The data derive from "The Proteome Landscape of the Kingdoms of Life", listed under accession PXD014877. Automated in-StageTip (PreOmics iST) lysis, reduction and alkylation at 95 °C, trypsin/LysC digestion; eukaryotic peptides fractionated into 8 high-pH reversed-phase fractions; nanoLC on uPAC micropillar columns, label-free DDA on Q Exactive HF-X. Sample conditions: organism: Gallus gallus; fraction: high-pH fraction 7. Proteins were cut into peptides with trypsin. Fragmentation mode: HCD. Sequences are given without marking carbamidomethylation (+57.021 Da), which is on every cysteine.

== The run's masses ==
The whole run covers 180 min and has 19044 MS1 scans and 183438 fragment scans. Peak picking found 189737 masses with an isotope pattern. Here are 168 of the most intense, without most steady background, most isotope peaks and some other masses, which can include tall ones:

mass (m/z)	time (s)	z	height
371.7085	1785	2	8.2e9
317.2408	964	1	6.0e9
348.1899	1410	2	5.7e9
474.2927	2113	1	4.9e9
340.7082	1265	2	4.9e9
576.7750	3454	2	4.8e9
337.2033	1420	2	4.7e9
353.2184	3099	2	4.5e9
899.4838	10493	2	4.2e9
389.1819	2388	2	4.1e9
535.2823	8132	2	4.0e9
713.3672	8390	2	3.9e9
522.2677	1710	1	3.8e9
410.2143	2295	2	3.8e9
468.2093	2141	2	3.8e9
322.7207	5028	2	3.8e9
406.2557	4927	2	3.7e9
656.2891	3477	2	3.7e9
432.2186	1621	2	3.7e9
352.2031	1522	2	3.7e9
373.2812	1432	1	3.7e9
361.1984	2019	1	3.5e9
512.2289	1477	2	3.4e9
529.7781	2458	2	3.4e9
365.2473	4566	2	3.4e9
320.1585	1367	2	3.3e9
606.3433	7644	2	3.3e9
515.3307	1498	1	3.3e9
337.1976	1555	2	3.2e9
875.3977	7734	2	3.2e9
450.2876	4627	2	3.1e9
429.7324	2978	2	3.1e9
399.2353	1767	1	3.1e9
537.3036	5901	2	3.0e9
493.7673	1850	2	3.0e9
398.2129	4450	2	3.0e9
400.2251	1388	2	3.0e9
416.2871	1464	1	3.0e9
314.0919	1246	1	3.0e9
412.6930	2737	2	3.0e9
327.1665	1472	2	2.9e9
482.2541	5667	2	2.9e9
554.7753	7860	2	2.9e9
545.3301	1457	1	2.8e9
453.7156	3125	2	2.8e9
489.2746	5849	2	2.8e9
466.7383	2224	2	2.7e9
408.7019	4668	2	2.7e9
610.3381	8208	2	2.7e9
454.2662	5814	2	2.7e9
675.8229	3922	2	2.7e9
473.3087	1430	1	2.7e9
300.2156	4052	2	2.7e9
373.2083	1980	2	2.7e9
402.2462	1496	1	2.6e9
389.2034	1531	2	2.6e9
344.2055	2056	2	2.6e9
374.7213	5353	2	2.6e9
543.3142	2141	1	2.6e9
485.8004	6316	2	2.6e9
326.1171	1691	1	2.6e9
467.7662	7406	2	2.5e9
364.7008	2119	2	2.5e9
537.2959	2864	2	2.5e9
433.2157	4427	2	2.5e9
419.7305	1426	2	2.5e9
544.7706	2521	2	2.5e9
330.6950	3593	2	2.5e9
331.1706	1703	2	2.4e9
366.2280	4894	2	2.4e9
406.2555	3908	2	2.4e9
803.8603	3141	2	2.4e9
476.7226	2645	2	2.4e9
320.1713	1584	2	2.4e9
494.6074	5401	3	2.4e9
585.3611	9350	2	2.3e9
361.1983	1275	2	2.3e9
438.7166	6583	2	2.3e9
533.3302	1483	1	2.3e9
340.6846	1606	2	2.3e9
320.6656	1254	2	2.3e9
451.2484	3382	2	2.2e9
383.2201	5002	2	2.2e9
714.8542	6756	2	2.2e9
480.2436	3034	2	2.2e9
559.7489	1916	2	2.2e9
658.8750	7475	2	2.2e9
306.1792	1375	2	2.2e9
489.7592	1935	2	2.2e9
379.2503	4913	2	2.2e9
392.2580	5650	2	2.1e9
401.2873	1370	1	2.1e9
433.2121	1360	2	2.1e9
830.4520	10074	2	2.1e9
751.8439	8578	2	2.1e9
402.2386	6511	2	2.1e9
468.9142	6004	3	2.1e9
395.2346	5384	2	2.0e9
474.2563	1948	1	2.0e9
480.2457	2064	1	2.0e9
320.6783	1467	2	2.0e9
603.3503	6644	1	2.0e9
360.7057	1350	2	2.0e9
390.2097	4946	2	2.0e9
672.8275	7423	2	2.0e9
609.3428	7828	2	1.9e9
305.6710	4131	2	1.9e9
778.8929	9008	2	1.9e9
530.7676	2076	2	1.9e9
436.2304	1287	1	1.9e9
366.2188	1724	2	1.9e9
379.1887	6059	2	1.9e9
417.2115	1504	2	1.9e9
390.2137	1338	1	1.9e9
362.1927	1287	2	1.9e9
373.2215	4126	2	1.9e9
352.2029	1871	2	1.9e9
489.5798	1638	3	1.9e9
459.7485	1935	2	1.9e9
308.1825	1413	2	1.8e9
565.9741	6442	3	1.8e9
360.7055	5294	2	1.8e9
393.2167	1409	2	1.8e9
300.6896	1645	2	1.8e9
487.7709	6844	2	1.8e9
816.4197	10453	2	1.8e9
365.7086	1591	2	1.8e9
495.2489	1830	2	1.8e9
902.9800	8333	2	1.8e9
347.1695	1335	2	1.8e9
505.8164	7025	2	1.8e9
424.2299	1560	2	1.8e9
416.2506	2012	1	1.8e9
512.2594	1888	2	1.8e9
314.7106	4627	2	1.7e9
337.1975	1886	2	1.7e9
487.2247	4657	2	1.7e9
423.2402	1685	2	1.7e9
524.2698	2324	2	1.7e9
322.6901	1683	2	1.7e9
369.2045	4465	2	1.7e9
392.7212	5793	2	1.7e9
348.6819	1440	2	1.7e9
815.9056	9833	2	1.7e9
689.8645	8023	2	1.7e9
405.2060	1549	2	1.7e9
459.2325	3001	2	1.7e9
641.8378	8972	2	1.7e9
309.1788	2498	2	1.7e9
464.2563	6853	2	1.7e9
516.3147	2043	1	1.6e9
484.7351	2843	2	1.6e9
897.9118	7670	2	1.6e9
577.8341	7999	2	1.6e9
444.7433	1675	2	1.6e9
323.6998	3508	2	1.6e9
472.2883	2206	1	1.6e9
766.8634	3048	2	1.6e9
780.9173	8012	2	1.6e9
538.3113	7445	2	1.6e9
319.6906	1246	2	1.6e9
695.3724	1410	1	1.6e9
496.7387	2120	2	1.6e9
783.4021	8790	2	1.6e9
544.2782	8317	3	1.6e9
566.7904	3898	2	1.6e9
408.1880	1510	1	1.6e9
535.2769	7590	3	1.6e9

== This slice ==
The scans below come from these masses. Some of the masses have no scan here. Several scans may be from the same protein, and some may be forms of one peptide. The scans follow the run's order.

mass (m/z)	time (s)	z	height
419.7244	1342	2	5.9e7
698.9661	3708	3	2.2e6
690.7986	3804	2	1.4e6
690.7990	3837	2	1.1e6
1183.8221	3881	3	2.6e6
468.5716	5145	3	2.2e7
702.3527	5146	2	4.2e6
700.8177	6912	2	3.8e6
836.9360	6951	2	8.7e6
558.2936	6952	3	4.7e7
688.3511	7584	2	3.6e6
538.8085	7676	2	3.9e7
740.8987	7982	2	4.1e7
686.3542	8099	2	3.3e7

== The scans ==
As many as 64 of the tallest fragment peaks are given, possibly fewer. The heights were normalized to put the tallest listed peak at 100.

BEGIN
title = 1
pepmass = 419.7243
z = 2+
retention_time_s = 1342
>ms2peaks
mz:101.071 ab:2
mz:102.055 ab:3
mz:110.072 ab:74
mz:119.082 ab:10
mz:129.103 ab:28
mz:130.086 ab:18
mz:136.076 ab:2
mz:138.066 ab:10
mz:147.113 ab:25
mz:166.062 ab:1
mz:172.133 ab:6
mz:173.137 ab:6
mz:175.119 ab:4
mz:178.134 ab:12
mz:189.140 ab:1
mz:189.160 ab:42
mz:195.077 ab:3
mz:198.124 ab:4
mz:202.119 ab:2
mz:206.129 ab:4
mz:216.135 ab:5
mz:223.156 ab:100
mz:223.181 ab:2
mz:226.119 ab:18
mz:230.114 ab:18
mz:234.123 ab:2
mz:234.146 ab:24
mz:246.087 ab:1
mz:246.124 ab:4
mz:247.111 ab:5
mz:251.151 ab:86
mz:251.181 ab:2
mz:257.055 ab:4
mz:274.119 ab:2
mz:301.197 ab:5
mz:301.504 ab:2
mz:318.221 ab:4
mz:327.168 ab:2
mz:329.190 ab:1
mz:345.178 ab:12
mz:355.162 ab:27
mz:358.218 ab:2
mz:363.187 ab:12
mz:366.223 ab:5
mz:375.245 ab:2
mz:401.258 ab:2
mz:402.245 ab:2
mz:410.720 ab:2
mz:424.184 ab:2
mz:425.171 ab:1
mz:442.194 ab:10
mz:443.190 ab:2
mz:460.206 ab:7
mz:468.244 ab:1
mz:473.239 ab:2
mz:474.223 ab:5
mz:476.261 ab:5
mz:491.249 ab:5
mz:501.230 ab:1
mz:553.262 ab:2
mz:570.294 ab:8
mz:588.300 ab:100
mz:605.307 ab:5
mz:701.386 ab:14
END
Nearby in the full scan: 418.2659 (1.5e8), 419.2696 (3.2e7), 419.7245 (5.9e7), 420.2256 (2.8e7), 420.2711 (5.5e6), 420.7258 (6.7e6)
Candidates:
  HLPQESK, 99%
Source protein: Retinoblastoma-associated protein (RB1, Q90600) (or a close relative)
Assigned peaks: Imm-Q = 101.071, Imm-E = 102.055, Imm-H = 110.072, y1-H2O = 129.103, y1-NH3 = 130.086, y1 = 147.113, internal PQ-CO = 198.124, y2-H2O = 216.135, a2 = 223.156, internal PQ = 226.119, y2 = 234.146, y4++ = 246.124, b2 = 251.151, y3-H2O = 345.178, internal PQE = 355.162, y3 = 363.187, precursor-H2O++ = 410.720, internal PQES = 442.194, internal LPQE = 468.244, y4-H2O = 473.239, y4-NH3 = 474.223, b4 = 476.261, y4 = 491.249, y5-H2O = 570.294, y5 = 588.300, b5 = 605.307, y6 = 701.386

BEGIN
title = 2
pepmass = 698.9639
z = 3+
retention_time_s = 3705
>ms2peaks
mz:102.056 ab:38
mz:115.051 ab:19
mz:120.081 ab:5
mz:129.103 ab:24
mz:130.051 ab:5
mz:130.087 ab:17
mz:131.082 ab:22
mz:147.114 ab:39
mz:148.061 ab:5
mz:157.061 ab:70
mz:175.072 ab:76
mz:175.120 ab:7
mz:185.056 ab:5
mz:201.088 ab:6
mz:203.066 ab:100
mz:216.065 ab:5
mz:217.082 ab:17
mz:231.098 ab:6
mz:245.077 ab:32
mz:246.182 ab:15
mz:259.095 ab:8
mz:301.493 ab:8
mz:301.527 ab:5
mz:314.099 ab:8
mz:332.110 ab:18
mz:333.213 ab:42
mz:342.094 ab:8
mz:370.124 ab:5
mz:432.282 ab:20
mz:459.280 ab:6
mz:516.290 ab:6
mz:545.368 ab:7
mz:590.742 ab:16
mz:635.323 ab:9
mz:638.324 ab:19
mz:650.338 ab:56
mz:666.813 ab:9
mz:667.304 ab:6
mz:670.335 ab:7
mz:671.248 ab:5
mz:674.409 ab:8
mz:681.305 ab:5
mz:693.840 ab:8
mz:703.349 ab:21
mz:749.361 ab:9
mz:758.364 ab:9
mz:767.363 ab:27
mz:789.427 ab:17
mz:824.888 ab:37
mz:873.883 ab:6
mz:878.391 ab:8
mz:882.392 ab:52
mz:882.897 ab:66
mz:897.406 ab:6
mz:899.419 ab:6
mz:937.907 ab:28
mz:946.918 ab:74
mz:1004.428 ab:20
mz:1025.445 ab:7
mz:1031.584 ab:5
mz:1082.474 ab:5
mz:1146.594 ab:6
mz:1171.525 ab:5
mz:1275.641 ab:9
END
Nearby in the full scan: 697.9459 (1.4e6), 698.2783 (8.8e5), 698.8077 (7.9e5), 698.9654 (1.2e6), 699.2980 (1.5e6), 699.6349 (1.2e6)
Candidates:
  SDEDDEEEDNKDEIVSVK, 99%
Source protein: Chromo-helicase-DNA-binding on the Z chromosome protein (CHD-Z, O42142)
Assigned peaks: Imm-E = 102.056, y1-H2O = 129.103, y1-NH3 = 130.087, y1 = 147.114, a2 = 175.072, b2-H2O = 185.056, b2 = 203.066, internal DE-CO = 217.082, internal EE-CO = 231.098, internal DE = 245.077, y2 = 246.182, internal EE = 259.095, b3-H2O = 314.099, b3 = 332.110, y3 = 333.213, y4 = 432.282, y9++ = 516.290, y5 = 545.368, y11++ = 638.324, y6 = 674.409, y12-H2O++ = 693.840, y13-H2O++ = 758.364, y13++ = 767.363, y7 = 789.427, y14++ = 824.888, y15-NH3++ = 873.883, y15++ = 882.392, y15++ M+1 = 882.897, y16-H2O++ = 937.907, y16++ = 946.918, y17++ = 1004.428, y9 = 1031.584, y10 = 1146.594, y11 = 1275.641

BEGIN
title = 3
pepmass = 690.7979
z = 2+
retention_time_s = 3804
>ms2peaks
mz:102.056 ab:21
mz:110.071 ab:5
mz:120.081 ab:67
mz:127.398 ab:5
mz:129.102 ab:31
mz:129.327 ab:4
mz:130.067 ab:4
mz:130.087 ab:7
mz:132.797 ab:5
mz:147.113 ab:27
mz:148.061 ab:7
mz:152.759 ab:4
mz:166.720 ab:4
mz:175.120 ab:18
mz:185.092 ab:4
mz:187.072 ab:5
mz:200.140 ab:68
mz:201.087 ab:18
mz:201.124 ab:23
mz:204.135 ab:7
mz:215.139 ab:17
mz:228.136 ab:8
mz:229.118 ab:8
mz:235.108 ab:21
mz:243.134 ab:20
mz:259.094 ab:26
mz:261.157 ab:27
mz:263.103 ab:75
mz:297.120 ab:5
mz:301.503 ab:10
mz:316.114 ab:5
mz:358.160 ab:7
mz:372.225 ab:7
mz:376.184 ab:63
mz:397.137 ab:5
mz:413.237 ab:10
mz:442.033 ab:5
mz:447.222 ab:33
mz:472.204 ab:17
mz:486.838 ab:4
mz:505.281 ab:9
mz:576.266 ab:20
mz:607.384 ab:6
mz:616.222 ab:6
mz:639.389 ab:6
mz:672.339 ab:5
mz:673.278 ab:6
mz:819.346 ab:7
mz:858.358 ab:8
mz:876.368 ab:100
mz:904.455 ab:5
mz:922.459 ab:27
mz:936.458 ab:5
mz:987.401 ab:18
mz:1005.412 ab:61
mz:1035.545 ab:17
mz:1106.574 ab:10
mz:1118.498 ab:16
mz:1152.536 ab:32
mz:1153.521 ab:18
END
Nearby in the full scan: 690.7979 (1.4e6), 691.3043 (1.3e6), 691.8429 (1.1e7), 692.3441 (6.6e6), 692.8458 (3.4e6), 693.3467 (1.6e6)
Candidates:
  FDIEGQDEADGGK, 99%
Source protein: Retinoblastoma-associated protein (RB1, Q90600)
Assigned peaks: Imm-E = 102.056, Imm-F = 120.081, y1-H2O = 129.102, y1-NH3 = 130.087, y1 = 147.113, internal EG = 187.072, internal EA = 201.087, internal DI-CO = 201.124, y2 = 204.135, internal IE-CO = 215.139, internal DI = 229.118, a2 = 235.108, internal IE = 243.134, y3 = 261.157, b2 = 263.103, internal DEA = 316.114, internal DIE = 358.160, b3 = 376.184, y5 = 447.222, y6 = 576.266, b6-NH3 = 673.278, y8 = 819.346, y9-H2O = 858.358, y9 = 876.368, b9-H2O = 987.401, b9 = 1005.412, y11 = 1118.498

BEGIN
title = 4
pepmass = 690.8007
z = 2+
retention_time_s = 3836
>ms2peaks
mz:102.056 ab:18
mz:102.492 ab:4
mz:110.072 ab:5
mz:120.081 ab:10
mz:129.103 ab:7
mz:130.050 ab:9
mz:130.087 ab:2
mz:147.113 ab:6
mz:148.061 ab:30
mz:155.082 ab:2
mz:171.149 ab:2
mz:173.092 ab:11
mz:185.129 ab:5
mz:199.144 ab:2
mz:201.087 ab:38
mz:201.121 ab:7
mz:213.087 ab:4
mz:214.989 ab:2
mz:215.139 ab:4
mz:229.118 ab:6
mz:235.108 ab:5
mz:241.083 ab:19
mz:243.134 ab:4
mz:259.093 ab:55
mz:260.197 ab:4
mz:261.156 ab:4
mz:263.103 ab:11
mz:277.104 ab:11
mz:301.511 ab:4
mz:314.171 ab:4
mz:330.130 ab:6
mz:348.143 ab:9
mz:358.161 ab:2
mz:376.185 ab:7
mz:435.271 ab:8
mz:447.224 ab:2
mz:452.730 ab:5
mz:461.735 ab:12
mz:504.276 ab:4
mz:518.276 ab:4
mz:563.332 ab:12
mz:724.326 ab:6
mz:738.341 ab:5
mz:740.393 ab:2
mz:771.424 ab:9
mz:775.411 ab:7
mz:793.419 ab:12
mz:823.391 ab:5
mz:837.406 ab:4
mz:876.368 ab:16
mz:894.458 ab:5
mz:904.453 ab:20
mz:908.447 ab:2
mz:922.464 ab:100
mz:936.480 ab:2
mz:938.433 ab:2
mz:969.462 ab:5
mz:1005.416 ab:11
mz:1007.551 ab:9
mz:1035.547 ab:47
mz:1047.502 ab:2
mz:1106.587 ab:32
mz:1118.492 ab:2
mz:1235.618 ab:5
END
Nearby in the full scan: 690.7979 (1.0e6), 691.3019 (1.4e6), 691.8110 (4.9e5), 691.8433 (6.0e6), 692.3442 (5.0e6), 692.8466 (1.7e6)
Same precursor as scan 3. The peaks in common include scan 3's b2, b3, b9, y1, y3, y5, y9 and y11.
Candidates:
  FDIEGQDEADGGK, 90%
Source protein: Retinoblastoma-associated protein (RB1, Q90600)
Assigned peaks: Imm-E = 102.056, Imm-F = 120.081, y1-H2O = 129.103, y1-NH3 = 130.087, y1 = 147.113, a2 = 235.108, y3 = 261.156, b2 = 263.103, b3 = 376.185, y5 = 447.224, y9 = 876.368, b9 = 1005.416, y11 = 1118.492

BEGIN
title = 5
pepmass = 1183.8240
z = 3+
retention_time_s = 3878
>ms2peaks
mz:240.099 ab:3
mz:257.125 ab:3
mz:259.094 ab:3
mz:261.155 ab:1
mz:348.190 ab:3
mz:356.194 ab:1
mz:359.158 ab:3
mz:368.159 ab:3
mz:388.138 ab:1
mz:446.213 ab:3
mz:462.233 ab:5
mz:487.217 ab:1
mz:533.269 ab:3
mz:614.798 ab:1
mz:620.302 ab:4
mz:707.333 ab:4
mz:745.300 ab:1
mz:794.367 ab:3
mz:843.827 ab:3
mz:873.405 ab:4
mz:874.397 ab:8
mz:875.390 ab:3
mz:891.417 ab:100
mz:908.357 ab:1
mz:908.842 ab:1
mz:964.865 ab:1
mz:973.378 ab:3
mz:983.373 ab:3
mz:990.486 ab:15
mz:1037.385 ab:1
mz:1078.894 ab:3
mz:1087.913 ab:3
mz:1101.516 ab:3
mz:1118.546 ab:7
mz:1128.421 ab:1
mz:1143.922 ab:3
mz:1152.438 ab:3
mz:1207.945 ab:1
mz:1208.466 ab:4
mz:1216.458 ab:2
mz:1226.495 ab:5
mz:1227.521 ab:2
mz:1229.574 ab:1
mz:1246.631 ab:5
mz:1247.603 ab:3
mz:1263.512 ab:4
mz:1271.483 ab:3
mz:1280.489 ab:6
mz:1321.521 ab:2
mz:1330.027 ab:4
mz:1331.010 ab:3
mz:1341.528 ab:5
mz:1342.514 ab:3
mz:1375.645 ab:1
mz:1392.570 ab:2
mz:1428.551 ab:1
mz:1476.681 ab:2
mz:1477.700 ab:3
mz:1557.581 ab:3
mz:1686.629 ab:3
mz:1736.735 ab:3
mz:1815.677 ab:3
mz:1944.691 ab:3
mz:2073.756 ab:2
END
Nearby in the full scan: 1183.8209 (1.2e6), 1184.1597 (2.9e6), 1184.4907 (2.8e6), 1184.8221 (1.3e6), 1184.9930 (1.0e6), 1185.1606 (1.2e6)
Candidates:
  SDLENGDHDGSVDSEEEEETEQQVPSSSANSNK, 99%
Source protein: Protein phosphatase 6 regulatory subunit 2 (PPP6R2, A0A8V0XL34)
Assigned peaks: internal QQ = 257.125, internal EE = 259.094, y2 = 261.155, y3 = 348.190, internal QQV = 356.194, internal TEQ = 359.158, internal EEE = 388.138, y9++ = 446.213, y4 = 462.233, internal TEQQ = 487.217, y5 = 533.269, y12-H2O++ = 614.798, y6 = 620.302, y7 = 707.333, y8 = 794.367, b16++ = 843.827, y9-H2O = 873.405, y9-NH3 = 874.397, y9 = 891.417, b17++ = 908.357, b9 = 983.373, y10 = 990.486, b19++ = 1037.385, b20-H2O++ = 1078.894, b20++ = 1087.913, y11-NH3 = 1101.516, y11 = 1118.546, b21-NH3++ = 1143.922, b21++ = 1152.438, b22-NH3++ = 1207.945, b12-H2O = 1208.466, b22++ = 1216.458, b12 = 1226.495, y12-NH3 = 1229.574, b23-H2O++ = 1271.483, b23++ = 1280.489, b24-NH3++ = 1321.521, b24++ = 1330.027, b13 = 1341.528, y13 = 1375.645, b14 = 1428.551, y14 = 1476.681, b15 = 1557.581, b16 = 1686.629, b17 = 1815.677, b19 = 2073.756

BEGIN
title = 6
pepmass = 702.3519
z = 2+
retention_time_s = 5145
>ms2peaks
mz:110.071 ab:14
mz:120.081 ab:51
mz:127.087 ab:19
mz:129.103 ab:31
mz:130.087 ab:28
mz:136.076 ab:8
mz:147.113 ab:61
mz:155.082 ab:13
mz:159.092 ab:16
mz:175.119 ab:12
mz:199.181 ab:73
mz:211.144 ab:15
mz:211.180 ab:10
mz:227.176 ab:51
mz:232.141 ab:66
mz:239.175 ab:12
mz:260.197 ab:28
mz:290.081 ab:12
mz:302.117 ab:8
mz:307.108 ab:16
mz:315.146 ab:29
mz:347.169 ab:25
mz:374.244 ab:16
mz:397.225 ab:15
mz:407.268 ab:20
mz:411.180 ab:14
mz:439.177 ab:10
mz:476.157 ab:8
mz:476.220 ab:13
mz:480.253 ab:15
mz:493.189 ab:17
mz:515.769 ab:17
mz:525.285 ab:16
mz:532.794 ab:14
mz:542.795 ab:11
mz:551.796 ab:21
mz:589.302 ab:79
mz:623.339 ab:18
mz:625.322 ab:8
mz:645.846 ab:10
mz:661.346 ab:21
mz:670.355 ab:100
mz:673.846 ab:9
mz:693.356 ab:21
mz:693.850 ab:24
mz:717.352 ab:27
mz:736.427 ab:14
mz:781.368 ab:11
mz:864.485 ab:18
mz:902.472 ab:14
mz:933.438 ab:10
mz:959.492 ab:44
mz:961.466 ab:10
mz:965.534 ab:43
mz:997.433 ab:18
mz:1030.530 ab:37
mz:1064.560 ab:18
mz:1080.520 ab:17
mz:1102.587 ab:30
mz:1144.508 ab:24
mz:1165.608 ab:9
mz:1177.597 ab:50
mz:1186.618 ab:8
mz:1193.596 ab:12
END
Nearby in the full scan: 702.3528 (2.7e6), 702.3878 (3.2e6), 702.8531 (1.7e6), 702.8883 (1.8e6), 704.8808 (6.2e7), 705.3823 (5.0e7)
Candidates:
  GPM[Oxidation]HTQISEFIK, 99%
Source protein: Protein phosphatase 6 regulatory subunit 2 (PPP6R2, A0A8V0XL34)
Assigned peaks: Imm-H = 110.071, Imm-F = 120.081, a2 = 127.087, y1-H2O = 129.103, y1-NH3 = 130.087, y1 = 147.113, b2 = 155.082, y2 = 260.197, b3 = 302.117, y3 = 407.268, a4 = 411.180, b4 = 439.177, y9-H2O++ = 542.795, y9++ = 551.796, y5 = 623.339, y10++ = 625.322, precursor-CH4SO++ = 670.355, y11++ = 673.846, precursor-H2O++ = 693.356, precursor-NH3++ = 693.850, y6 = 736.427, b7 = 781.368, y7 = 864.485, b9-CH4SO = 933.438, y8 = 965.534, b9 = 997.433, b10-CH4SO = 1080.520, y9 = 1102.587, b10 = 1144.508, b11-CH4SO = 1193.596
Probably mixed in: LIFQGKQLEDGR (2+, m/z 702.39): y1 = 175.119, b2 = 227.176, y2 = 232.141, y3 = 347.169, b3 = 374.244, y6 = 717.352, y8 = 902.472, y9 = 1030.530, y10 = 1177.597

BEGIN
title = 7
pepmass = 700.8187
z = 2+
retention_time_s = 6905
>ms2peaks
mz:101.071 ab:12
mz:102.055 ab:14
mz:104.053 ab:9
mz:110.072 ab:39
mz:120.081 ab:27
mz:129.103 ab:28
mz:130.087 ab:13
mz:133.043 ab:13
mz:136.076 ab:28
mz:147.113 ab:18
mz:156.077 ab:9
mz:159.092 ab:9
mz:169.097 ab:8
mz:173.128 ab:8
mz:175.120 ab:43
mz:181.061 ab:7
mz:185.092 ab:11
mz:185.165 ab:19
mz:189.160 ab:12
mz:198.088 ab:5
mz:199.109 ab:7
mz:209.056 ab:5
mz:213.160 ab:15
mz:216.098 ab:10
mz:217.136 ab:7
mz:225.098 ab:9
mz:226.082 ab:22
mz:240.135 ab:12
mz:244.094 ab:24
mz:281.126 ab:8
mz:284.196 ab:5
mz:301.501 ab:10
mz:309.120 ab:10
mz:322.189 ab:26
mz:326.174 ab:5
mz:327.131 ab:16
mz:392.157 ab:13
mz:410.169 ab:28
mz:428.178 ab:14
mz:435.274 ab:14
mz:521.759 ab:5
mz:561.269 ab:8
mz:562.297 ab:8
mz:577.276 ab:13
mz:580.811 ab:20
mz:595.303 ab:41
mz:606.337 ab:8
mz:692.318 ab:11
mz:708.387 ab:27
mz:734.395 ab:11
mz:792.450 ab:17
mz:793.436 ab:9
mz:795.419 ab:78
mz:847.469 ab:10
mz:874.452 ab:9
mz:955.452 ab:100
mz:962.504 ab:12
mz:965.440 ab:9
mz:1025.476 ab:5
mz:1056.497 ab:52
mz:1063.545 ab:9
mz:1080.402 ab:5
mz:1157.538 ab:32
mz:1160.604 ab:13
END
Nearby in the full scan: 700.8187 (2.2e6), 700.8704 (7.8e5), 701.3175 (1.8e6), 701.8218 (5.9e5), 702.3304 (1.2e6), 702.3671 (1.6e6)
Candidates:
  ENTTCSLCLFR, 99%
Source protein: Ectodysplasin-A receptor-associated adapter protein (EDARADD, A0A8V0Y2Q4)
Assigned peaks: a1 = 102.055, Imm-F = 120.081, Imm-C(cam) = 133.043, y1 = 175.120, a2 = 216.098, b2-H2O = 226.082, b2 = 244.094, y2 = 322.189, b3-H2O = 327.131, b4-H2O = 428.178, y3 = 435.274, y4 = 595.303, y5 = 708.387, y6 = 795.419, y7 = 955.452, y8 = 1056.497, y9 = 1157.538

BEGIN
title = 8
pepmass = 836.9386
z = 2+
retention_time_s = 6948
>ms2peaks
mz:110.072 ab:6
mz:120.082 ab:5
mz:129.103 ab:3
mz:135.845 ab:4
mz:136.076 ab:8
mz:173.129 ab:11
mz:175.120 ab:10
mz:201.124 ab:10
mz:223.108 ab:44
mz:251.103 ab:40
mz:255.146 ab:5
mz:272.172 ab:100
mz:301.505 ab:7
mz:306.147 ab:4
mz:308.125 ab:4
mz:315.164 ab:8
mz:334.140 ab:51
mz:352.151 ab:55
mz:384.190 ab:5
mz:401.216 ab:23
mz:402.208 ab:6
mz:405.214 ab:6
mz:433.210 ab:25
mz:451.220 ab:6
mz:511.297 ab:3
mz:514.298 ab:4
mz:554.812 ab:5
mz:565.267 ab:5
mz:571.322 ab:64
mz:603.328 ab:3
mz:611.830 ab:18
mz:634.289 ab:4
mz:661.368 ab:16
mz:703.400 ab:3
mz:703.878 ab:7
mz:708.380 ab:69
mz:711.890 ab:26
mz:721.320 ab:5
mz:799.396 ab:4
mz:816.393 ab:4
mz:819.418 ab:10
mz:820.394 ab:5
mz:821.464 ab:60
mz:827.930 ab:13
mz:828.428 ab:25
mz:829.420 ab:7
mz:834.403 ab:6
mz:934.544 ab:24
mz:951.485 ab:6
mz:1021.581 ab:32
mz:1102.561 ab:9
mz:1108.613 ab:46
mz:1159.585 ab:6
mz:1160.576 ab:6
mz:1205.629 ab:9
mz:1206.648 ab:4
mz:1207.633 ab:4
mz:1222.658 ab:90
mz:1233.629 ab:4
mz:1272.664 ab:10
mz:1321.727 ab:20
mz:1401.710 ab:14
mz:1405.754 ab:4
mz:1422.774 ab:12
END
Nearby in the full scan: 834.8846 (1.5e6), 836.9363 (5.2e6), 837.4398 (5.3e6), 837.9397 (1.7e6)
Candidates:
  SYTVNSSILHGIEPR, 99%
Source protein: Protein phosphatase 6 regulatory subunit 2 (PPP6R2, A0A8V0XL34)
Assigned peaks: Imm-H = 110.072, Imm-Y = 136.076, internal TV-CO = 173.129, y1 = 175.120, internal TV = 201.124, a2 = 223.108, b2 = 251.103, y2-NH3 = 255.146, y2 = 272.172, b3-H2O = 334.140, b3 = 352.151, y3-NH3 = 384.190, y3 = 401.216, b4-H2O = 433.210, b4 = 451.220, y9++ = 511.297, y4 = 514.298, y10++ = 554.812, b5 = 565.267, y5 = 571.322, y11++ = 611.830, b6-H2O = 634.289, y12++ = 661.368, y6 = 708.380, y13++ = 711.890, b7-H2O = 721.320, y7 = 821.464, precursor-H2O++ = 827.930, precursor-NH3++ = 828.428, b8-H2O = 834.403, y8 = 934.544, y9 = 1021.581, b10 = 1102.561, y10 = 1108.613, b11 = 1159.585, y11-NH3 = 1205.629, y11 = 1222.658, b12 = 1272.664, y12 = 1321.727, b13 = 1401.710, y13-NH3 = 1405.754, y13 = 1422.774

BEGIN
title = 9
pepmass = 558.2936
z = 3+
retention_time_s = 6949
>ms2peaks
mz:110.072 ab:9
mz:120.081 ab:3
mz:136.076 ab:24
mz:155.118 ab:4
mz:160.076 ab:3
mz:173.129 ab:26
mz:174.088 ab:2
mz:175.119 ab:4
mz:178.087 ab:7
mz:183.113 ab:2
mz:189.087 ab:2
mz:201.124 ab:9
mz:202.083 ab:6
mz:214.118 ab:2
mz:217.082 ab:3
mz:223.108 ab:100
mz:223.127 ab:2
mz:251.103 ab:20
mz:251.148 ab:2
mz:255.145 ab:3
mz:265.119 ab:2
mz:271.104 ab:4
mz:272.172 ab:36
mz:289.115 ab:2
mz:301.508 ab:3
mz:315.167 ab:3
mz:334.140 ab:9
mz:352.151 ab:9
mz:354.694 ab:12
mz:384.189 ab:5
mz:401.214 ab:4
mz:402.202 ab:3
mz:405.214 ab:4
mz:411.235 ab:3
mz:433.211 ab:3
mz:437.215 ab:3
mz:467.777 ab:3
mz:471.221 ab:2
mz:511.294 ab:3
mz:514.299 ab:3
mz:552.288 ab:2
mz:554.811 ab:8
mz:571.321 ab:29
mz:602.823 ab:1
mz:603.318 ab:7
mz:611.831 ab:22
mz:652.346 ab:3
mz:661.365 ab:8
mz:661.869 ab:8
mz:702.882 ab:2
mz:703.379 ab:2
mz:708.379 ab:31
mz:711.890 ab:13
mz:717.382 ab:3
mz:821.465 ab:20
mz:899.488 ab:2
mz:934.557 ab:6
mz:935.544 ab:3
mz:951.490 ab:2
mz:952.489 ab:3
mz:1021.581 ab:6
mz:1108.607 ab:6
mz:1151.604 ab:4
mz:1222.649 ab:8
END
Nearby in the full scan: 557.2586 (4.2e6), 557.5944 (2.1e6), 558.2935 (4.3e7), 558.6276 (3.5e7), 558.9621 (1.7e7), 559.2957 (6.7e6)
The same neutral mass as scan 8, at another charge and at about the same time. Shared peaks include scan 8's y9, y9++, y10, y10++, y11, y11++, y12++ and y13++.
Candidates:
  SYTVNSSILHGIEPR, 99%
Source protein: Protein phosphatase 6 regulatory subunit 2 (PPP6R2, A0A8V0XL34)
Assigned peaks: Imm-H = 110.072, Imm-Y = 136.076, internal TV-CO = 173.129, internal NS-CO = 174.088, y1 = 175.119, internal TV-H2O = 183.113, internal TV = 201.124, internal NS = 202.083, internal VN = 214.118, a2 = 223.108, b2 = 251.103, internal LH = 251.148, y2-NH3 = 255.145, internal YT = 265.119, internal NSS-H2O = 271.104, y2 = 272.172, internal NSS = 289.115, internal TVN = 315.167, b3-H2O = 334.140, b3 = 352.151, y6++ = 354.694, y3-NH3 = 384.189, y3 = 401.214, internal TVNS = 402.202, y7++ = 411.235, b4-H2O = 433.211, internal HGIE = 437.215, y8++ = 467.777, y9++ = 511.294, y4 = 514.299, precursor-H2O+++ = 552.288, y10++ = 554.811, y5 = 571.321, y11-H2O++ = 602.823, y11-NH3++ = 603.318, y11++ = 611.831, y12++ = 661.365, y12++ M+1 = 661.869, y13-H2O++ = 702.882, y13-NH3++ = 703.379, y6 = 708.379, y13++ = 711.890, y7 = 821.465, y8 = 934.557, y9 = 1021.581, y10 = 1108.607, y11 = 1222.649

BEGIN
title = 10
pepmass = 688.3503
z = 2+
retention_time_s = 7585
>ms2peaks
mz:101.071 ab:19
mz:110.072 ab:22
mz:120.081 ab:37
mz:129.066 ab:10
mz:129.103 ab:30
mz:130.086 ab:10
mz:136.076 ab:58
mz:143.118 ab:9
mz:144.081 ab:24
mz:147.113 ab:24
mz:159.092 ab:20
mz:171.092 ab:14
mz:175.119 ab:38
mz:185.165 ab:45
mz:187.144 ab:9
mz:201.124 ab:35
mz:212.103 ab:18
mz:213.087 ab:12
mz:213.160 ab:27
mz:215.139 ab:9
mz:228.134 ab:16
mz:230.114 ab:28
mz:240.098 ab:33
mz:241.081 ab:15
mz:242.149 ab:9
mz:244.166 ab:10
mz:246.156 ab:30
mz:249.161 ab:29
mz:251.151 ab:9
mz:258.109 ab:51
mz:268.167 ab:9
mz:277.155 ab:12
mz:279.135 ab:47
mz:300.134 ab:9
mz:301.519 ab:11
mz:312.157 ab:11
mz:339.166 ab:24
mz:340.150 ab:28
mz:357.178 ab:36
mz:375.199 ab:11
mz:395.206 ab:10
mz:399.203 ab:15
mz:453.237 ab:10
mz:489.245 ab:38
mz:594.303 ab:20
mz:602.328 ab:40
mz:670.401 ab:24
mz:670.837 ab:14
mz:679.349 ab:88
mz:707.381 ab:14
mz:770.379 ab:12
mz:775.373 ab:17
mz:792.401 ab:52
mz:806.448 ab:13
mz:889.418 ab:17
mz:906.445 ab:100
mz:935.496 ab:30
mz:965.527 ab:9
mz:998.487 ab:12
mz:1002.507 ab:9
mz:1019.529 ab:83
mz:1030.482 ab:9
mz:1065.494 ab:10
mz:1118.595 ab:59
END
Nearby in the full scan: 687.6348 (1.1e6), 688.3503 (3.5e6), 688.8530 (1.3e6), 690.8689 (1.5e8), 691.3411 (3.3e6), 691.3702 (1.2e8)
Candidates:
  QEVLNW[Trp->Kynurenin]LNEAR, 90%
Source protein: Protein phosphatase 6 regulatory subunit 2 (PPP6R2, A0A8V0XL34)
Assigned peaks: a1 = 101.071, Imm-W = 159.092, y1 = 175.119, internal VL-CO = 185.165, internal VL = 213.160, internal LN = 228.134, a2 = 230.114, b2-H2O = 240.098, b2-NH3 = 241.081, y2 = 246.156, b2 = 258.109, b3-H2O = 339.166, b3-NH3 = 340.150, b3 = 357.178, y3 = 375.199, b4-NH3 = 453.237, y4 = 489.245, y5 = 602.328, precursor-H2O++ = 679.349, y6-NH3 = 775.373, y6 = 792.401, y7-NH3 = 889.418, y7 = 906.445, y8-NH3 = 1002.507, y8 = 1019.529, y9 = 1118.595

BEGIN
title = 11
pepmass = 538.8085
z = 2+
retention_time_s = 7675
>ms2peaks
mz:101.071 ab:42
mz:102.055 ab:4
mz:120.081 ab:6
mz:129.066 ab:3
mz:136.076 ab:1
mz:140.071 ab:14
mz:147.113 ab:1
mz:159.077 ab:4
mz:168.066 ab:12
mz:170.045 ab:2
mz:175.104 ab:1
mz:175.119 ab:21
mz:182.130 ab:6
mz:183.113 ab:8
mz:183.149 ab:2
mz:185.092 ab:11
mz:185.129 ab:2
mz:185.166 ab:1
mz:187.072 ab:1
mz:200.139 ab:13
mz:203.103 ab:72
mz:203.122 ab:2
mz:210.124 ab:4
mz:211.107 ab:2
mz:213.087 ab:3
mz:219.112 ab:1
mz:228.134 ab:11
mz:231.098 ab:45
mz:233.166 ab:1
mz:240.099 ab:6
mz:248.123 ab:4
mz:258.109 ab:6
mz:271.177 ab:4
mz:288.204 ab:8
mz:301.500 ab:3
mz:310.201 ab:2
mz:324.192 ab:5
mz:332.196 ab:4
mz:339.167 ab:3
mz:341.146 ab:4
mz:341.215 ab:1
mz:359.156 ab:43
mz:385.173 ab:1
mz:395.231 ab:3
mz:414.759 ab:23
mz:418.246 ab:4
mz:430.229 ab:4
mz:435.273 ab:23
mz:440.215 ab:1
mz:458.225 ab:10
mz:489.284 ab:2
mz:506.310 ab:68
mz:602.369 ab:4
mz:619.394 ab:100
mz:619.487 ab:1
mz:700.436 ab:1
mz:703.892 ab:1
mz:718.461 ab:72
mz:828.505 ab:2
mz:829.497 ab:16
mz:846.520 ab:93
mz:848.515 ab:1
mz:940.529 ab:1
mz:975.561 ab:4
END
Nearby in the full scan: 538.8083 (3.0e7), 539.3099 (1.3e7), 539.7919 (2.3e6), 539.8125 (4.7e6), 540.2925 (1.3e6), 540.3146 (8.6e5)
Candidates:
  TEQVIAFLR, 99%
Source protein: Protein phosphatase 6 regulatory subunit 2 (PPP6R2, A0A8V0XL34)
Assigned peaks: Imm-Q = 101.071, Imm-E = 102.055, Imm-F = 120.081, y1 = 175.119, internal IA = 185.129, internal QV-CO = 200.139, a2 = 203.103, b2-H2O = 213.087, internal AF = 219.112, internal QV = 228.134, b2 = 231.098, internal EQ-H2O = 240.099, internal EQ = 258.109, y2-NH3 = 271.177, y2 = 288.204, y5++ = 310.201, internal IAF = 332.196, b3-H2O = 341.146, b3 = 359.156, y3-NH3 = 418.246, a4 = 430.229, y3 = 435.273, b4-H2O = 440.215, b4 = 458.225, y4-NH3 = 489.284, y4 = 506.310, y5-NH3 = 602.369, y5 = 619.394, y6 = 718.461, y7-NH3 = 829.497, y7 = 846.520, y8 = 975.561

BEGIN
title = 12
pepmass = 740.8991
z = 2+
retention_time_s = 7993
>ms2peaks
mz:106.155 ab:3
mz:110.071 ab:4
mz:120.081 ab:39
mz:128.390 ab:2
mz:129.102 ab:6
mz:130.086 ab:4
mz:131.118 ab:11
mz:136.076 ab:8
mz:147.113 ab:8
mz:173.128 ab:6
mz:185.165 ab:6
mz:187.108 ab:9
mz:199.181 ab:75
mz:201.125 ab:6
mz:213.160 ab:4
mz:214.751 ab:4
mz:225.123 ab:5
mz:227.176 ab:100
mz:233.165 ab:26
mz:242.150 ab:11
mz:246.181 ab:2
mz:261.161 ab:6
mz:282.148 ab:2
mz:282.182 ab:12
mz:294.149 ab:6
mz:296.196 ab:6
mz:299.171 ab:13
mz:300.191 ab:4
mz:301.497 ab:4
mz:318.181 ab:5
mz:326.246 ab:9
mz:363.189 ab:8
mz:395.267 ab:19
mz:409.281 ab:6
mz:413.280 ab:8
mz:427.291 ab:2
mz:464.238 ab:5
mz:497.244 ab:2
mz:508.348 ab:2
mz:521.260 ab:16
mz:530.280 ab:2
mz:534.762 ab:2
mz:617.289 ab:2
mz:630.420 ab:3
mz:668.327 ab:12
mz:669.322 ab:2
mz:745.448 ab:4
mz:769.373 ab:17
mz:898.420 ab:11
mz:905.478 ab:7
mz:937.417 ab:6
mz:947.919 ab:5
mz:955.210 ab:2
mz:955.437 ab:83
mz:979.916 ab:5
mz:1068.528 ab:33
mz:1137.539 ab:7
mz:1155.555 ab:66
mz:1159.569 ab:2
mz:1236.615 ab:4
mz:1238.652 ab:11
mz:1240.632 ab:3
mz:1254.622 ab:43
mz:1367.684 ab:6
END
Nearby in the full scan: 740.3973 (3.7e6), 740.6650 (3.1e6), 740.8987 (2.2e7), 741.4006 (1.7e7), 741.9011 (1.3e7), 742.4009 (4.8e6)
Candidates:
  ILVSIGETFGTSEK, 99%
Source protein: Retinoblastoma-associated protein (RB1, Q90600)
Assigned peaks: Imm-F = 120.081, y1-H2O = 129.102, y1-NH3 = 130.086, y1 = 147.113, internal SI-CO = 173.128, internal LV-CO = 185.165, internal VS = 187.108, a2 = 199.181, internal SI = 201.125, internal LV = 213.160, b2 = 227.176, internal LVS-H2O = 282.182, internal LVS = 300.191, b3 = 326.246, y3 = 363.189, b4-H2O = 395.267, b4 = 413.280, y4 = 464.238, b5-H2O = 508.348, y5 = 521.260, y10++ = 534.762, y6 = 668.327, y7 = 769.373, y8 = 898.420, y9-H2O = 937.417, y9 = 955.437, y10 = 1068.528, y11-H2O = 1137.539, y11 = 1155.555, y12-H2O = 1236.615, y12 = 1254.622

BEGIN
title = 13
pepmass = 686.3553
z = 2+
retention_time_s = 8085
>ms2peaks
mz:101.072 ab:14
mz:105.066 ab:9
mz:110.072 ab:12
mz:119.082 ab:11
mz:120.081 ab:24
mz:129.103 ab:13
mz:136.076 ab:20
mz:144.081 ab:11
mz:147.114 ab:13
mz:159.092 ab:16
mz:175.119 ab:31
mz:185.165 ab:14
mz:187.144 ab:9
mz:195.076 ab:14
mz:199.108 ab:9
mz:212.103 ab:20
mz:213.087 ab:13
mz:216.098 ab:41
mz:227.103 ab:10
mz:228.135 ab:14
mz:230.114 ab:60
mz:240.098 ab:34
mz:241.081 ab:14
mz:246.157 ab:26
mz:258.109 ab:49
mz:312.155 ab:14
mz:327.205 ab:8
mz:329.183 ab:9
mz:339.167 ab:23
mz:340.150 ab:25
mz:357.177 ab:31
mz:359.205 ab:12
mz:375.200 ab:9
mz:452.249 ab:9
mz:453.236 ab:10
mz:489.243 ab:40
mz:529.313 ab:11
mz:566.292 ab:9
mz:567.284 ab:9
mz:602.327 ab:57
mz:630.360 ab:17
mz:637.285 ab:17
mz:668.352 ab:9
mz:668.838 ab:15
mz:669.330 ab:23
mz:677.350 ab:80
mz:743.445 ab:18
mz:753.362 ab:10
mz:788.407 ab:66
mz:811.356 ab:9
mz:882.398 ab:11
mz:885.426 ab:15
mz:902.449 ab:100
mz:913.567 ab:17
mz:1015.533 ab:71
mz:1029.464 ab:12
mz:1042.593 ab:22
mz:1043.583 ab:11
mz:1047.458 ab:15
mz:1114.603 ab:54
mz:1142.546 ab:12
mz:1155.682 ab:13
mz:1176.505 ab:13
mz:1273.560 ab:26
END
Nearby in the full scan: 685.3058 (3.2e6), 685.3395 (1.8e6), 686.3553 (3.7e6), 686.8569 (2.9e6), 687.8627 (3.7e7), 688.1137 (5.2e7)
Relative to scan 10, this peptide measures about 3.99 Da lighter. Shared peaks include scan 10's b2, b3, y1, y2, y3, y4 and y5. Moved by the same mass: scan 10's y6 to 788.407, y7 to 902.449, y8 to 1015.533, y9 to 1114.603.
Candidates:
  QEVLNWLNEAR, 99%
Source protein: Protein phosphatase 6 regulatory subunit 2 (PPP6R2, A0A8V0XL34)
Assigned peaks: a1 = 101.072, Imm-W = 159.092, y1 = 175.119, internal LN = 228.135, a2 = 230.114, b2-H2O = 240.098, b2-NH3 = 241.081, y2 = 246.157, b2 = 258.109, internal VLN = 327.205, a3 = 329.183, b3-H2O = 339.167, b3-NH3 = 340.150, b3 = 357.177, y3 = 375.200, b4-H2O = 452.249, b4-NH3 = 453.236, y4 = 489.243, b5-H2O = 566.292, b5-NH3 = 567.284, y5 = 602.327, precursor-H2O++ = 677.350, b6-NH3 = 753.362, y6 = 788.407, y7-NH3 = 885.426, y7 = 902.449, y8 = 1015.533, y9 = 1114.603

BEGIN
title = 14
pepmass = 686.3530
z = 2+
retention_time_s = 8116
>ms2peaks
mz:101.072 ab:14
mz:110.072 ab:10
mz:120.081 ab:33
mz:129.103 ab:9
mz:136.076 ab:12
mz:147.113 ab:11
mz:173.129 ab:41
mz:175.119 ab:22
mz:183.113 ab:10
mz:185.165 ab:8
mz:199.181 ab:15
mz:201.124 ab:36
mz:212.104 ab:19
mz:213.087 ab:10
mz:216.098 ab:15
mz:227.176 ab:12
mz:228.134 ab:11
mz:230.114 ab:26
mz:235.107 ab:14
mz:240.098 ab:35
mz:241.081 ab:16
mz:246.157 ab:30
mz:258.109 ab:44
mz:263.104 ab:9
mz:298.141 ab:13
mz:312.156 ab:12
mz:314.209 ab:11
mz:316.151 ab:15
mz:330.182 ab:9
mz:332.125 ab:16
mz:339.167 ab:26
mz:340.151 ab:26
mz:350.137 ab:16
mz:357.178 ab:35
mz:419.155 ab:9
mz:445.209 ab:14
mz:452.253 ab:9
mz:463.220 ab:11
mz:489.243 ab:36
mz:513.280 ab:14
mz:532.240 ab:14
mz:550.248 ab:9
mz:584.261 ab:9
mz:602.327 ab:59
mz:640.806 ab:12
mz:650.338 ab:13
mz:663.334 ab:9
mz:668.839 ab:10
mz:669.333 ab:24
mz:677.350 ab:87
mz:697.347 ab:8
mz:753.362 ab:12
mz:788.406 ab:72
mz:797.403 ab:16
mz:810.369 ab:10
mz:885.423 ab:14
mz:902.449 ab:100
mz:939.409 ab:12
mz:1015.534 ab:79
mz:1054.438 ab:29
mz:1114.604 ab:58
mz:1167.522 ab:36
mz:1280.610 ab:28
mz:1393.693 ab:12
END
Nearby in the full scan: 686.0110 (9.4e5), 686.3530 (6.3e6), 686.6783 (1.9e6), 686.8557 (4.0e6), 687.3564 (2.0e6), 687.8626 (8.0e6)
Same precursor as scan 13. Shared peaks include scan 13's y1, y2, y4, y5, y6, y7, y8 and y9.
Candidates:
  QEVLNWLNEAR, 99%
Source protein: Protein phosphatase 6 regulatory subunit 2 (PPP6R2, A0A8V0XL34)
Assigned peaks: a1 = 101.072, y1 = 175.119, internal LN = 228.134, a2 = 230.114, b2-H2O = 240.098, b2-NH3 = 241.081, y2 = 246.157, b2 = 258.109, b3-H2O = 339.167, b3-NH3 = 340.151, b3 = 357.178, b4-H2O = 452.253, y4 = 489.243, y5 = 602.327, precursor-H2O++ = 677.350, b6-NH3 = 753.362, y6 = 788.406, y7-NH3 = 885.423, y7 = 902.449, y8 = 1015.534, y9 = 1114.604
Probably mixed in: LSDFSLIIIDECHHTQK (3+, m/z 686.01): y1 = 147.113, b2 = 201.124, b3 = 316.151, b4 = 463.220, y4 = 513.280, b5 = 550.248, y5 = 650.338, b6 = 663.334, y6 = 810.369, y7 = 939.409, y8 = 1054.438, y9 = 1167.522, y10 = 1280.610, y11 = 1393.693

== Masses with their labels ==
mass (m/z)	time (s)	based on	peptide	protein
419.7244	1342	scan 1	HLPQESK	RB1 (or a close relative)
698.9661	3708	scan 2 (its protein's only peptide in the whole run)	SDEDDEEEDNKDEIVSVK	CHD-Z (rests on one peptide)
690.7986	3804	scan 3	FDIEGQDEADGGK	RB1
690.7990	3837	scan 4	FDIEGQDEADGGK	RB1
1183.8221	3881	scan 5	SDLENGDHDGSVDSEEEEETEQQVPSSSANSNK	PPP6R2
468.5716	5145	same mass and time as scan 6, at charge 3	GPM[Oxidation]HTQISEFIK	PPP6R2
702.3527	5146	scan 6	GPM[Oxidation]HTQISEFIK	PPP6R2
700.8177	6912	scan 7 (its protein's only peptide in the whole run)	ENTTCSLCLFR	EDARADD (rests on one peptide)
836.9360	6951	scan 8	SYTVNSSILHGIEPR	PPP6R2
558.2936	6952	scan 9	SYTVNSSILHGIEPR	PPP6R2
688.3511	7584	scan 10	QEVLNW[Trp->Kynurenin]LNEAR	PPP6R2
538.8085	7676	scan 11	TEQVIAFLR	PPP6R2
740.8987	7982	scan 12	ILVSIGETFGTSEK	RB1
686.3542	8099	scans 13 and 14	QEVLNWLNEAR	PPP6R2

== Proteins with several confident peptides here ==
- Scans 1, 3, 4 and 12: 3 peptides of Retinoblastoma-associated protein (RB1, Q90600). These scans cover residues 824-837 and 870-889 of its 921 residues. 1 of the peptides could also come from a close relative.
- Scans 5, 6, 8, 9, 10, 11, 13 and 14: 5 peptides of Protein phosphatase 6 regulatory subunit 2 (PPP6R2, A0A8V0XL34). These scans cover residues 136-144, 180-190, 297-311, 492-503 and 667-699 of its 937 residues.